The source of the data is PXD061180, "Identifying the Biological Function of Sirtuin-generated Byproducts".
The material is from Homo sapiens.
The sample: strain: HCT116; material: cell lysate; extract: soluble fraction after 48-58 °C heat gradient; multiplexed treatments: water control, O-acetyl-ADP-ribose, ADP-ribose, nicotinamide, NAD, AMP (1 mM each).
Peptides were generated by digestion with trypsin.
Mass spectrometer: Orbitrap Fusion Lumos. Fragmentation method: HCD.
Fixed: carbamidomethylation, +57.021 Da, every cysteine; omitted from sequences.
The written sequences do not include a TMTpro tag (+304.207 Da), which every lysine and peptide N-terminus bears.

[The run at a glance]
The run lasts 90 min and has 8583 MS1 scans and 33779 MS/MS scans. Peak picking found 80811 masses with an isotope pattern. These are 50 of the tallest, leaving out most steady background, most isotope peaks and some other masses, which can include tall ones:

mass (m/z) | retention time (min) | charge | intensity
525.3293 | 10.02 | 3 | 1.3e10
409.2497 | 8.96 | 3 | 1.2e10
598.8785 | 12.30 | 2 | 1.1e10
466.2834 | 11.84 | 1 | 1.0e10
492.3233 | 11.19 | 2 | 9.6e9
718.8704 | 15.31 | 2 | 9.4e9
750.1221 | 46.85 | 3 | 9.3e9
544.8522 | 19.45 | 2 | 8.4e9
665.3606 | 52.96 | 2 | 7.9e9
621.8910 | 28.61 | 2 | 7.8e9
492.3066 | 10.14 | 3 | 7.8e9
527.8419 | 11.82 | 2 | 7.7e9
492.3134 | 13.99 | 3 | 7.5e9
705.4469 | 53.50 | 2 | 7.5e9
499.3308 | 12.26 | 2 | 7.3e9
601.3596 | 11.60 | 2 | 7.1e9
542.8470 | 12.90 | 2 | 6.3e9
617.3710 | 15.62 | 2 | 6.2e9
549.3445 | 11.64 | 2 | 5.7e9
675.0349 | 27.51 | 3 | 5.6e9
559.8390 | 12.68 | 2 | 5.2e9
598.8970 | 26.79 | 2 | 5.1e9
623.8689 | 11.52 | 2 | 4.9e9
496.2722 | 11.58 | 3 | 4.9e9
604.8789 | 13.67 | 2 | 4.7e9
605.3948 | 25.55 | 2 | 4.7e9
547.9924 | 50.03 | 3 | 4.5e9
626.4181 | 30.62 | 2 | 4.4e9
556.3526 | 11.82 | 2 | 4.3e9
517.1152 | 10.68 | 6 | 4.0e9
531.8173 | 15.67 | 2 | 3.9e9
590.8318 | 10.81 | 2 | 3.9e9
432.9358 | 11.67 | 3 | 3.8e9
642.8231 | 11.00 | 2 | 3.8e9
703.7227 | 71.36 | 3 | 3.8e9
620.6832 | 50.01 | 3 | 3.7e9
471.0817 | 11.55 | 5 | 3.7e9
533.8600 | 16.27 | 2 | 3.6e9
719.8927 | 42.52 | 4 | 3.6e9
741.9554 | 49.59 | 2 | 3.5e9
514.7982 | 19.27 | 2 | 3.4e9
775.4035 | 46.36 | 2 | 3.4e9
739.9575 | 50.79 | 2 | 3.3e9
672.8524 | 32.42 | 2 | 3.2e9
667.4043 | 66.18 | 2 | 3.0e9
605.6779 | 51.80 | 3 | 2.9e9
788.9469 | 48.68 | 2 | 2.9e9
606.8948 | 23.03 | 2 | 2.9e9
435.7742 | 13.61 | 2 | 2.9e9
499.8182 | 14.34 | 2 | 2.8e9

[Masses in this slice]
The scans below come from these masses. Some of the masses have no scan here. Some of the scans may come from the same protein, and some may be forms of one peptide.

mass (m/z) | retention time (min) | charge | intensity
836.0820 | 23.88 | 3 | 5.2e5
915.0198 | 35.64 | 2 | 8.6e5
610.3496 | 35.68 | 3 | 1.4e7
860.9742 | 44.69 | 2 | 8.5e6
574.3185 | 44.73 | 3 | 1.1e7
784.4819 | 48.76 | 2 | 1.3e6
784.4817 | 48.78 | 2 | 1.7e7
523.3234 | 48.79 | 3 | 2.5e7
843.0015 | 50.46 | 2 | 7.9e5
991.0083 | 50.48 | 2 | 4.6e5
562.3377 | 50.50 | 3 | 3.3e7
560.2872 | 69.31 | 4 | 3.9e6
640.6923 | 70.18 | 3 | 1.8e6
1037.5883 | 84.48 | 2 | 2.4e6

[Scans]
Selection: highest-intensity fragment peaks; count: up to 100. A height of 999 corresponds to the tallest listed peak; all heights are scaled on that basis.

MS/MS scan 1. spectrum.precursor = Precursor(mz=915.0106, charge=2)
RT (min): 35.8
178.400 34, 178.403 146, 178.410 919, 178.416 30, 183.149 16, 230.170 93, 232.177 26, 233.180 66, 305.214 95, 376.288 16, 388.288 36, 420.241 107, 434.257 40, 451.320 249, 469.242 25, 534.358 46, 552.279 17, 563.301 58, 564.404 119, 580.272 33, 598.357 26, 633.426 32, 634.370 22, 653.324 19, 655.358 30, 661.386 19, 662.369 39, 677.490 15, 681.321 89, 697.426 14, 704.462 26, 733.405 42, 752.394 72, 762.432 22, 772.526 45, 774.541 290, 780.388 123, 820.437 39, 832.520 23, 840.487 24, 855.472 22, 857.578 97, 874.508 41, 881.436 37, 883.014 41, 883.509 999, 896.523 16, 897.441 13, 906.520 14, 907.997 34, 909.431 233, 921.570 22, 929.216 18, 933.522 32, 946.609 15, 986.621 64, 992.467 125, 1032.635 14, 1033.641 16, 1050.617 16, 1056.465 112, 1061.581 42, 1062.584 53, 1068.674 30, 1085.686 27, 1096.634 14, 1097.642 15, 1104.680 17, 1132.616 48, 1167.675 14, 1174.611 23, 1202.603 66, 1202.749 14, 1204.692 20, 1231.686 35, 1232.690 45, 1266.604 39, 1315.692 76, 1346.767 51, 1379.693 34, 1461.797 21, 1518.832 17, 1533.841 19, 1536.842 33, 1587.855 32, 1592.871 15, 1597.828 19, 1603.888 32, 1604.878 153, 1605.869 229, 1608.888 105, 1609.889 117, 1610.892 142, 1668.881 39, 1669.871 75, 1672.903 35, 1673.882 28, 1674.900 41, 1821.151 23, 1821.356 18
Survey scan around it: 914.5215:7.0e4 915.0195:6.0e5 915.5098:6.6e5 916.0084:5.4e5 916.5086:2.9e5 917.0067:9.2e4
Candidates, best first:
#1 EEVASLQAVM[Oxidation]K (very likely, 90%)
From: Rab GTPase-binding effector protein 1 (RABEP1, Q15276)
Labelled peaks:
mz,ion
305.21,whole tag
434.26,b1
451.32,y1
534.36,y2-CH4SO
563.30,b2
598.36,y2
633.43,y3-CH4SO
634.37,a3
662.37,b3
697.43,y3
704.46,y4-CH4SO
733.41,b4
820.44,b5
832.52,y5-CH4SO
896.52,y5
933.52,b6
1032.64,y7-CH4SO
1033.64,y7-CH4SO isotope
1061.58,b7
1062.58,b7 isotope
1096.63,y7
1097.64,y7 isotope
1132.62,b8
1167.68,y8
1202.75,y9-CH4SO
1231.69,b9
1232.69,b9 isotope

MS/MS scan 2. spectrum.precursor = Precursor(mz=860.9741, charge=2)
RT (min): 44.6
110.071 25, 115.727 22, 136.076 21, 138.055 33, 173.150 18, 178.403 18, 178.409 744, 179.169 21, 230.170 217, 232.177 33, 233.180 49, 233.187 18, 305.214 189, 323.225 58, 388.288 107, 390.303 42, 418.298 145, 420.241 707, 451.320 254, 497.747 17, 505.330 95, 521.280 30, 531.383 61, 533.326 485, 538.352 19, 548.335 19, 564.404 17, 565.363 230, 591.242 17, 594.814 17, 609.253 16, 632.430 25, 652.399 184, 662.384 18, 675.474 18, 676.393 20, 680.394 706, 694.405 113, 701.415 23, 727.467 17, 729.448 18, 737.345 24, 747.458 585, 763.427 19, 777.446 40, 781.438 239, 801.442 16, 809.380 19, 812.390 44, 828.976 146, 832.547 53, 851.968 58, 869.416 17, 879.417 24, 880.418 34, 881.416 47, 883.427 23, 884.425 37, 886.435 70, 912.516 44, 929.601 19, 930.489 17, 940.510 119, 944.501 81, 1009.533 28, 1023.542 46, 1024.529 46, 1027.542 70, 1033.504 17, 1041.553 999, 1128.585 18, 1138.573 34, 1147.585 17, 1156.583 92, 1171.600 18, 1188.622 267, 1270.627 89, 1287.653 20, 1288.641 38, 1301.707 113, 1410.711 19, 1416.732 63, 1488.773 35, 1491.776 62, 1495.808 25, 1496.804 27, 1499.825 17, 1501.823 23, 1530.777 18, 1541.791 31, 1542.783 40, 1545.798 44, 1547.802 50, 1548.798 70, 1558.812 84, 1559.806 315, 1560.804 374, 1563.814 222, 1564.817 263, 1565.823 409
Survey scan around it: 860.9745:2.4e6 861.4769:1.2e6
Candidates, best first:
#1 DIFPYSENK (near certain, 99%)
From: PC4 and SFRS1-interacting protein (PSIP1, O75475)
Labelled peaks:
mz,ion
136.08,imm(Y)
305.21,whole tag
420.24,b1
451.32,y1
505.33,a2
521.28,y6++
533.33,b2
548.34,y2-NH3
565.36,y2
591.24,internal-PYSEN
594.81,y7++
652.40,a3
662.38,b3-H2O
676.39,y3-H2O
680.39,b3
694.41,y3
763.43,y4-H2O
777.45,b4
781.44,y4
851.97,precursor-H2O++
912.52,a5
940.51,b5
944.50,y5
1009.53,b6-H2O
1023.54,y6-H2O
1024.53,y6-NH3
1027.54,b6
1041.55,y6
1128.59,a7
1138.57,b7-H2O
1156.58,b7
1171.60,y7-NH3
1188.62,y7
1270.63,b8
1301.71,y8

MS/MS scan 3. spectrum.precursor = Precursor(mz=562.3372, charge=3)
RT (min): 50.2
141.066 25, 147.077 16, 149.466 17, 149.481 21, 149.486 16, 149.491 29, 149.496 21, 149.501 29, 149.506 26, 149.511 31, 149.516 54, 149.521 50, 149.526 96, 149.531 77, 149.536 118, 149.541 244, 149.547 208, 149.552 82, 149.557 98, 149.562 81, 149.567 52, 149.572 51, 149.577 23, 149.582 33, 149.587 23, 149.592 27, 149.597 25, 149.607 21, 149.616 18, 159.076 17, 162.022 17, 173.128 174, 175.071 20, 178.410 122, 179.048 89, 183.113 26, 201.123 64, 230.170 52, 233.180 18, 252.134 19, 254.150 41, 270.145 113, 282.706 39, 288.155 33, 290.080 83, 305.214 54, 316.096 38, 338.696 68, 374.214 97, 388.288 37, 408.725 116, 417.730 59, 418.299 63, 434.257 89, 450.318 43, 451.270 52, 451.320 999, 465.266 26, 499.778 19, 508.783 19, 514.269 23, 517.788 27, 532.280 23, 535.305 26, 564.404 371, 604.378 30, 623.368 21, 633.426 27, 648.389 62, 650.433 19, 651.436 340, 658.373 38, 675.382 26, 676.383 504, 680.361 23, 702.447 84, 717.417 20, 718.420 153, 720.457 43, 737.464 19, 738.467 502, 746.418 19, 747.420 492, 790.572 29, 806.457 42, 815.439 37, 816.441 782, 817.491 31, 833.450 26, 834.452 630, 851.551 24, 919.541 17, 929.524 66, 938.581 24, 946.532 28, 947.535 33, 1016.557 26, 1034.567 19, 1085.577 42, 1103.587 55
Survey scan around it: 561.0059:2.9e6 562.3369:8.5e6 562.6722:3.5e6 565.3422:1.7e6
Candidates, best first:
#1 EEIASISSLK (near certain, 99%)
From: Rab GTPase-binding effector protein 1 (RABEP1, Q15276)
Labelled peaks:
mz,ion
141.07,internal-AS-H2O
147.08,internal-SS-CO
159.08,internal-AS
173.13,internal-SI-CO
175.07,internal-SS
183.11,internal-SI-H2O
201.12,internal-SI
270.15,internal-SIS-H2O
282.71,y2++
288.16,internal-SIS
305.21,whole tag
434.26,b1
451.32,y1
535.31,a2
564.40,y2
633.43,y3-H2O
648.39,a3
651.44,y3
658.37,b3-H2O
676.38,b3
720.46,y4-H2O
738.47,y4
747.42,b4
806.46,a5
816.44,b5-H2O
834.45,b5
851.55,y5
919.54,a6
929.52,b6-H2O
938.58,y6
947.54,b6
1016.56,b7-H2O
1034.57,b7
1103.59,b8-H2O

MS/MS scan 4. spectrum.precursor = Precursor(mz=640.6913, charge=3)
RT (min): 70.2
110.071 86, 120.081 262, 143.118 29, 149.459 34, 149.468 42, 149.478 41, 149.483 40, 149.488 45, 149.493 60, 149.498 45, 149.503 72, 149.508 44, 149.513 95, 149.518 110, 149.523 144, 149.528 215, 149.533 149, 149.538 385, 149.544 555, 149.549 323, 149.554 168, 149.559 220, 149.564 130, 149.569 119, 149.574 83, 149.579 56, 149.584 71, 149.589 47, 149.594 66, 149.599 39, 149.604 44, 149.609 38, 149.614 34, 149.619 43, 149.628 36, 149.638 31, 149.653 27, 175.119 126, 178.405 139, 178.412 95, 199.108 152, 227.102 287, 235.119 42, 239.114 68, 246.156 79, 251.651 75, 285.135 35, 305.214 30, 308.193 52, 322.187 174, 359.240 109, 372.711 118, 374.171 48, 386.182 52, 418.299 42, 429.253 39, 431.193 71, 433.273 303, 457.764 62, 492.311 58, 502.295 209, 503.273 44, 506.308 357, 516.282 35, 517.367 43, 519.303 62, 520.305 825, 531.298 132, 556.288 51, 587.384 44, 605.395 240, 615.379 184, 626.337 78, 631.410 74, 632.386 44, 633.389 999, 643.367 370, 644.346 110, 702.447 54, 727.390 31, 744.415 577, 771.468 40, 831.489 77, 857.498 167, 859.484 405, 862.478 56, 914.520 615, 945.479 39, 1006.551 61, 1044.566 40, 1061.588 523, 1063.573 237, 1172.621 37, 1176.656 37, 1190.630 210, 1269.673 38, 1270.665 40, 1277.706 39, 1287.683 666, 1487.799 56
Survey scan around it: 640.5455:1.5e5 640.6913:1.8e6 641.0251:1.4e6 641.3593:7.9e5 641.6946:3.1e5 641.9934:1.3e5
Candidates, best first:
#1 QSLPEFGITHFIAR (near certain, 99%)
From: Fermitin family homolog 2 (FERMT2, Q96AC1)
Labelled peaks:
mz,ion
110.07,imm(H)
120.08,imm(F)
175.12,y1
199.11,internal-PE-CO
227.10,internal-PE
239.11,internal-TH
246.16,y2
285.14,internal-HF
305.21,whole tag
322.19,y5++
359.24,y3
372.71,y6++
374.17,internal-PEF
386.18,internal-THF
429.25,y7++
431.19,internal-PEFG
433.27,b1
457.76,y8++
492.31,a2
502.30,b2-H2O
503.27,b2-NH3
506.31,y4
520.31,b2
531.30,y9++
605.40,a3
615.38,b3-H2O
626.34,y5-NH3
633.39,b3
643.37,y5
644.35,y11++
727.39,y6-NH3
744.42,y6
831.49,a5
857.50,y7
859.48,b5
914.52,y8
1006.55,b6
1044.57,y9-NH3
1061.59,y9
1063.57,b7
1172.62,y10-H2O
1176.66,b8
1190.63,y10
1269.67,y11-H2O
1270.67,y11-NH3
1277.71,b9
1287.68,y11
1487.80,y13

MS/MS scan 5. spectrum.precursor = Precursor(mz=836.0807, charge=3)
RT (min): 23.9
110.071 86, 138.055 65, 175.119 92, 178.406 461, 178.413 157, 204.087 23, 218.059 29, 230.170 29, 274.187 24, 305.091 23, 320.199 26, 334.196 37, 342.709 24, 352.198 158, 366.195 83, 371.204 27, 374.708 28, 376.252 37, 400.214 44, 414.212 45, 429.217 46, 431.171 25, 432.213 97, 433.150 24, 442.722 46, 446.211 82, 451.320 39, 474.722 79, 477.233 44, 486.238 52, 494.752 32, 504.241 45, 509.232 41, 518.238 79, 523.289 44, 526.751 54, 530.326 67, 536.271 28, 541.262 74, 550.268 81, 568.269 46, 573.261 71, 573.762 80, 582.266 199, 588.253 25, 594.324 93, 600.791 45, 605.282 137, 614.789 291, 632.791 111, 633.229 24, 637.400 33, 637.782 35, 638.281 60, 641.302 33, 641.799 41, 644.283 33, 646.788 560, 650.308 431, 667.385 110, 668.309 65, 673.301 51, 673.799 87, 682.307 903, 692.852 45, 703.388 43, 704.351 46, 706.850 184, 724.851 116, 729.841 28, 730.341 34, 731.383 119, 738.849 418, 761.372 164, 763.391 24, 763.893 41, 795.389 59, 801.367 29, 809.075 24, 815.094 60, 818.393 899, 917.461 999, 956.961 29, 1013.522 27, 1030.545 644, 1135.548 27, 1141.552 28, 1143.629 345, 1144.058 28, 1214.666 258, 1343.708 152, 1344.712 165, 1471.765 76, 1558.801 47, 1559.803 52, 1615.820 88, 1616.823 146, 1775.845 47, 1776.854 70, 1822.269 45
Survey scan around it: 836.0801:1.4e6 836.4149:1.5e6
Candidates, best first:
#1 AM[Oxidation]AHCGSQEALIVGGVGCNVR (near certain, 99%)
From: tRNA N6-adenosine threonylcarbamoyltransferase (OSGEP, Q9NPF4)
Labelled peaks:
mz,ion
110.07,imm(H)
175.12,y1
218.06,internal-CG
274.19,y2
305.09,internal-CGS
366.20,b4++
371.20,y3-NH3
376.25,b1
431.17,internal-VGCN
433.15,internal-CGSQ
446.21,b5++
474.72,b6++
509.23,b7-H2O++
518.24,b7++
523.29,b2
530.33,b3-CH4SO
573.26,b8-H2O++
573.76,b8-H2O++ isotope
582.27,b8++
588.25,y5-NH3
594.32,b3
605.28,y5
637.78,b9-H2O++
638.28,b9-NH3++
646.79,b9++
667.39,b4-CH4SO
673.30,b10-H2O++
673.80,b10-NH3++
682.31,b10++
703.39,a4
704.35,y6
729.84,b11-H2O++
730.34,b11-NH3++
731.38,b4
738.85,b11++
761.37,y7
795.39,b12++
801.37,y8-NH3
818.39,y8
917.46,y9
956.96,y18++
1013.52,y10-NH3
1030.55,y10
1143.63,y11
1214.67,y12
1343.71,y13
1344.71,y13 isotope
1471.77,y14
1558.80,y15
1559.80,y15 isotope
1615.82,y16
1616.82,y16 isotope
1775.85,y17
1776.85,y17 isotope

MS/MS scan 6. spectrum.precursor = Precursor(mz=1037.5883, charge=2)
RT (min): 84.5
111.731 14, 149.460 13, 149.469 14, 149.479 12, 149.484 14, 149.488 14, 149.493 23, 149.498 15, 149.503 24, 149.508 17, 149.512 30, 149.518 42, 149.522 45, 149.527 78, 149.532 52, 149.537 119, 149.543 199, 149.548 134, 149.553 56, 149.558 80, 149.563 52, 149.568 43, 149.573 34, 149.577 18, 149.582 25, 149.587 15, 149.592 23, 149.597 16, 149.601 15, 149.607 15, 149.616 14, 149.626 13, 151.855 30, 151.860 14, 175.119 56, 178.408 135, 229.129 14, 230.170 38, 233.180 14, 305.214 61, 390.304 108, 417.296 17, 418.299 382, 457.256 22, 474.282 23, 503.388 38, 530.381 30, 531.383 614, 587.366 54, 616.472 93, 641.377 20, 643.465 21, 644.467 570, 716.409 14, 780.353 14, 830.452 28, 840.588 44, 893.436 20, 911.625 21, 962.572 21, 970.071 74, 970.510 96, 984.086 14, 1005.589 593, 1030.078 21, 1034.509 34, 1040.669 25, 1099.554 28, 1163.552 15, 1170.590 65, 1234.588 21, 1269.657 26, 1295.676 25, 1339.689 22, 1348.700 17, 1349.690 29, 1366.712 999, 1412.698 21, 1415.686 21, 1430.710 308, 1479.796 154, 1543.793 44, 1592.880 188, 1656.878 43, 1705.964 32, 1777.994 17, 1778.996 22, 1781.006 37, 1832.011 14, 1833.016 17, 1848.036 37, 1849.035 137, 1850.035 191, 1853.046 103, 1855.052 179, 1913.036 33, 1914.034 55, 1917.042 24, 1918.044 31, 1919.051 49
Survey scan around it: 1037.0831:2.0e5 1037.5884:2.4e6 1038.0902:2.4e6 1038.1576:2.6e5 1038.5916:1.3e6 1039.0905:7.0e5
Candidates, best first:
#1 LLIPVAEGM[Oxidation]NEIWLR (near certain, 99%)
From: Fermitin family homolog 2 (FERMT2, Q96AC1)
Labelled peaks:
mz,ion
175.12,y1
305.21,whole tag
390.30,a1
418.30,b1
457.26,y3-NH3
474.28,y3
503.39,a2
531.38,b2
587.37,y4
616.47,a3
644.47,b3
716.41,y5
830.45,y6
840.59,b5
911.63,b6
970.51,y8-CH4SO
1005.59,precursor-CH4SO++
1034.51,y8
1040.67,b7
1099.55,y9-CH4SO
1163.55,y9
1170.59,y10-CH4SO
1234.59,y10
1269.66,y11-CH4SO
1366.71,y12-CH4SO
1412.70,y12-H2O
1430.71,y12
1479.80,y13-CH4SO
1543.79,y13
1592.88,y14-CH4SO
1656.88,y14

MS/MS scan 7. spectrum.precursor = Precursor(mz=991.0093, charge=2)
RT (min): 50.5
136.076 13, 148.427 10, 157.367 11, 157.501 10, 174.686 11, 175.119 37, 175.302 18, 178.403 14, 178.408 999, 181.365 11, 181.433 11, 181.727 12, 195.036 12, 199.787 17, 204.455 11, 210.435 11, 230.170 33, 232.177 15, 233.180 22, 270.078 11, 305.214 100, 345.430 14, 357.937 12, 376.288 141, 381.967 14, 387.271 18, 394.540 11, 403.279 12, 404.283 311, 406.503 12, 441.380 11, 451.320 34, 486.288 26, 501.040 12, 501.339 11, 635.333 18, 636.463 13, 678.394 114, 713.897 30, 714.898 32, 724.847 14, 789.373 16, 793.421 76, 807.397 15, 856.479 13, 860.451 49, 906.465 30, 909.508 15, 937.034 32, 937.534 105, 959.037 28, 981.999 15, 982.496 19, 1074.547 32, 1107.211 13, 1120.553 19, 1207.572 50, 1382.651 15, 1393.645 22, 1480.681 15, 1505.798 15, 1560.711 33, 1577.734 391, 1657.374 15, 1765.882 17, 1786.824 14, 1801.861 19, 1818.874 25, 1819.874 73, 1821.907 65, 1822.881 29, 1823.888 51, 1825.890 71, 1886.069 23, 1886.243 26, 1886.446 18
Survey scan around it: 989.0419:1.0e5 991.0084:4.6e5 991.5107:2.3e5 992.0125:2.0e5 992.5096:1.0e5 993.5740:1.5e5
Candidates, best first:
#1 VPSWGNQDDYQLVR (near certain, 99%)
From: Casein kinase II subunit alpha' (CSNK2A2, P19784)
Labelled peaks:
mz,ion
136.08,imm(Y)
175.12,y1
305.21,whole tag
376.29,a1
387.27,y3
404.28,b1
501.34,b2
678.39,y5
789.37,y13++
793.42,y6
982.00,precursor-H2O++
982.50,precursor-NH3++
1207.57,y10
1393.65,y11
1480.68,y12
1560.71,y13-NH3
1577.73,y13

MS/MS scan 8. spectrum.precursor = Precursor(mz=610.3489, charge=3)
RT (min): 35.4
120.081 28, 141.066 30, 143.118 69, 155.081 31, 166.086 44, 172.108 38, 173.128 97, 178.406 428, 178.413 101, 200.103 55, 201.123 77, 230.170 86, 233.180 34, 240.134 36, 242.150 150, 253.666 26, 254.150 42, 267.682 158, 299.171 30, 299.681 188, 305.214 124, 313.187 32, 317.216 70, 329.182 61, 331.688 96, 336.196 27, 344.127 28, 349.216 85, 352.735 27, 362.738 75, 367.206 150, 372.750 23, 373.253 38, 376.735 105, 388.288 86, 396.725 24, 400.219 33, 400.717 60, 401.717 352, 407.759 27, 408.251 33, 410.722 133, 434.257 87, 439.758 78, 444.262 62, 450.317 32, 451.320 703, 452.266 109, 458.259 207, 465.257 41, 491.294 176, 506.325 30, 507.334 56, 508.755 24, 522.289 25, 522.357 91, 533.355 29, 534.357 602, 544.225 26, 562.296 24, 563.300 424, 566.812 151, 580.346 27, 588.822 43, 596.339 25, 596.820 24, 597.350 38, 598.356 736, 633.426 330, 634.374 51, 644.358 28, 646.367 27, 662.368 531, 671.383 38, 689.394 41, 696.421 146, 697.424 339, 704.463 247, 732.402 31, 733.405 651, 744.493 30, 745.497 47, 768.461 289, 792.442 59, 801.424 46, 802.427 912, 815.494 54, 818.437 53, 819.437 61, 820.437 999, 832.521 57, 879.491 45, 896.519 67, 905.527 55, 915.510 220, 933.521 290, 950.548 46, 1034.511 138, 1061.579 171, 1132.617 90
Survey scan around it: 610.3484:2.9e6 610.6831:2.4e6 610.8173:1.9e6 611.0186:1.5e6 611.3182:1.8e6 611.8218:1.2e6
Same neutral mass as scan 1, at another charge and at about the same time. Shared peaks include scan 1's b5, b6, b7, b8, y1, y2, y3 and y5.
Candidates, best first:
#1 EEVASLQAVM[Oxidation]K (near certain, 99%)
From: Rab GTPase-binding effector protein 1 (RABEP1, Q15276)
Labelled peaks:
mz,ion
172.11,internal-QA-CO
173.13,internal-SL-CO
200.10,internal-QA
201.12,internal-SL
242.15,internal-LQ
267.68,y2-CH4SO++
299.17,internal-QAV
299.68,y2++
305.21,whole tag
313.19,internal-LQA
317.22,y3-CH4SO++
329.18,internal-SLQ
349.22,y3++
400.22,internal-ASLQ
434.26,b1
451.32,y1
534.36,y2-CH4SO
563.30,b2
580.35,y2-H2O
598.36,y2
633.43,y3-CH4SO
634.37,a3
644.36,b3-H2O
662.37,b3
689.39,y10-H2O++
697.42,y3
704.46,y4-CH4SO
733.41,b4
768.46,y4
792.44,a5
802.43,b5-H2O
820.44,b5
832.52,y5-CH4SO
879.49,y5-NH3
896.52,y5
905.53,a6
915.51,b6-H2O
933.52,b6
1061.58,b7
1132.62,b8

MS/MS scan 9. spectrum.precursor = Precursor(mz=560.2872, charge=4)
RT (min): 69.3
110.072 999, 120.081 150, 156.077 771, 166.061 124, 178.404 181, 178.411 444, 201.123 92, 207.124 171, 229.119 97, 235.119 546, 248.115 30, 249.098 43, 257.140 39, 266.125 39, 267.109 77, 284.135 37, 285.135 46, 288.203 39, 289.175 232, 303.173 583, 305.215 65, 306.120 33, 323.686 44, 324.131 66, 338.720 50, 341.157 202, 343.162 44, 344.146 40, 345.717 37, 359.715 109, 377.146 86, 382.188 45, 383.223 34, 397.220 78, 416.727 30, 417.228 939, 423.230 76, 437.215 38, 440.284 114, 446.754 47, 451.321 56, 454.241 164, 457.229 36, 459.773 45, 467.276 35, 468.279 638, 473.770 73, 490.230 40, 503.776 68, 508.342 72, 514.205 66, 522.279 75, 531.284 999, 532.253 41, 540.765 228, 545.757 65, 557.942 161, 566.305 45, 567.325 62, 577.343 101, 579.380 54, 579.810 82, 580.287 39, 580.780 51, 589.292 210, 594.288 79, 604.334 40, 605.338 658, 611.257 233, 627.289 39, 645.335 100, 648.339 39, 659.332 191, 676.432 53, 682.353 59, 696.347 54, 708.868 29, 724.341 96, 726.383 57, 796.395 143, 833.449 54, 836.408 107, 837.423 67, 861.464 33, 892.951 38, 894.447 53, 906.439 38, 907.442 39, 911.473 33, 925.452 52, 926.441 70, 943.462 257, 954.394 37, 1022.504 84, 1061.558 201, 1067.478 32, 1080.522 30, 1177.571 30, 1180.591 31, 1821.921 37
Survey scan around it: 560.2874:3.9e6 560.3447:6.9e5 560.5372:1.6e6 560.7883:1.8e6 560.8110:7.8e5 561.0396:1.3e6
Candidates, best first:
#1 YHIDLDPHFNDILGQH (near certain, 99%)
From: Casein kinase II subunit alpha' (CSNK2A2, P19784)
Labelled peaks:
mz,ion
110.07,imm(H)
120.08,imm(F)
156.08,y1
201.12,internal-ID-CO
207.12,internal-PH-CO
229.12,internal-ID
235.12,internal-PH
257.14,internal-HF-CO
266.13,y2-H2O
267.11,y2-NH3
284.14,y2
285.14,internal-HF
303.17,b2++
305.22,whole tag
324.13,y3-NH3
341.16,y3
343.16,internal-NDI
344.15,internal-DLD
359.72,b3++
377.15,internal-FND
382.19,internal-PHF
417.23,b4++
437.22,y4-NH3
440.28,a1
454.24,y4
457.23,internal-IDLD
468.28,b1
473.77,b5++
490.23,internal-FNDI
514.21,internal-HFND
522.28,b6-H2O++
531.28,b6++
532.25,y9-NH3++
540.77,y9++
557.94,b11+++
567.33,y5
577.34,a2
579.81,b7++
580.29,y10-H2O++
580.78,y10-NH3++
589.29,y10++
605.34,b2
611.26,internal-PHFND
648.34,b8++
682.35,y6
724.34,internal-PHFNDI
796.40,y7
833.45,b4
836.41,b11++
892.95,b12++
925.45,y8-H2O
926.44,y8-NH3
943.46,y8
1061.56,b6
1080.52,y9
1177.57,y10

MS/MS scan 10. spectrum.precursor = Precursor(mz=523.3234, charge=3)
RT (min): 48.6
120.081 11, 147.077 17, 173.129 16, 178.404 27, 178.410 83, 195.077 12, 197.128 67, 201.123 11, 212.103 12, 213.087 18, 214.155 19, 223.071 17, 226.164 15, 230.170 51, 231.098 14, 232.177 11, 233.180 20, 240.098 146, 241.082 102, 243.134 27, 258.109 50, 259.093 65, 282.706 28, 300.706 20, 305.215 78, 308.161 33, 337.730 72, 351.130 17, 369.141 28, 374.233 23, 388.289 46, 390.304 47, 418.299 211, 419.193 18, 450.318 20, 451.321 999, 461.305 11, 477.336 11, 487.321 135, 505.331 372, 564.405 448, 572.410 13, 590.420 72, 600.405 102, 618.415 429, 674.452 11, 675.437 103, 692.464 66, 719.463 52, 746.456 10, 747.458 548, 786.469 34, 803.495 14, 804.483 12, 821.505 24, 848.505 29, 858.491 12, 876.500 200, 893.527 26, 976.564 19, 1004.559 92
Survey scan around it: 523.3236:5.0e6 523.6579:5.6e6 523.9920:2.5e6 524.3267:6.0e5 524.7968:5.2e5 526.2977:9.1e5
Candidates, best first:
#1 ISLEEQLK (near certain, 99%)
From: Rab GTPase-binding effector protein 1 (RABEP1, Q15276)
Labelled peaks:
mz,ion
173.13,internal-SL-CO
201.12,internal-SL
226.16,y1++
231.10,internal-EE-CO
240.10,internal-EQ-H2O
241.08,internal-EE-H2O
243.13,internal-LE
258.11,internal-EQ
259.09,internal-EE
282.71,y2++
305.22,whole tag
390.30,a1
418.30,b1
451.32,y1
477.34,a2
487.32,b2-H2O
505.33,b2
564.41,y2
590.42,a3
600.41,b3-H2O
618.42,b3
674.45,y3-H2O
675.44,y3-NH3
692.46,y3
719.46,a4
747.46,b4
803.50,y4-H2O
804.48,y4-NH3
821.51,y4
848.51,a5
858.49,b5-H2O
876.50,b5
976.56,a6
1004.56,b6

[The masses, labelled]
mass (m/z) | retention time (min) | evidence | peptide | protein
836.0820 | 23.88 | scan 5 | AM[Oxidation]AHCGSQEALIVGGVGCNVR | OSGEP
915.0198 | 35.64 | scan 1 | EEVASLQAVM[Oxidation]K | RABEP1
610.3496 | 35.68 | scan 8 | EEVASLQAVM[Oxidation]K | RABEP1
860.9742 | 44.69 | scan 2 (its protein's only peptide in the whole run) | DIFPYSENK | PSIP1 (rests on one peptide)
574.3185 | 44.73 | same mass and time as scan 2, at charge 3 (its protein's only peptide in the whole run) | DIFPYSENK | PSIP1 (rests on one peptide)
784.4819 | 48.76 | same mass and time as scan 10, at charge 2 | ISLEEQLK | RABEP1
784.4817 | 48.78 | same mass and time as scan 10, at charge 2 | ISLEEQLK | RABEP1
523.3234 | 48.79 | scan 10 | ISLEEQLK | RABEP1
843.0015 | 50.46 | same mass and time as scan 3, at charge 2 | EEIASISSLK | RABEP1
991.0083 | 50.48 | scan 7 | VPSWGNQDDYQLVR | CSNK2A2
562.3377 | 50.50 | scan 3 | EEIASISSLK | RABEP1
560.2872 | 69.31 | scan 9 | YHIDLDPHFNDILGQH | CSNK2A2
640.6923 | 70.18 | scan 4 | QSLPEFGITHFIAR | FERMT2
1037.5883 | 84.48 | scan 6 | LLIPVAEGM[Oxidation]NEIWLR | FERMT2

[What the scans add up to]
- Scans 1, 3, 8 and 10: 3 peptides of Rab GTPase-binding effector protein 1 (RABEP1, Q15276). These scans cover residues 112-122, 736-745 and 777-784 of its 862 residues.
- Scans 4 and 6: 2 peptides of Fermitin family homolog 2 (FERMT2, Q96AC1). These scans cover residues 443-457 and 563-576 of its 680 residues.
- Scans 7 and 9: 2 peptides of Casein kinase II subunit alpha' (CSNK2A2, P19784). These scans cover residues 31-44 and 262-277 of its 350 residues.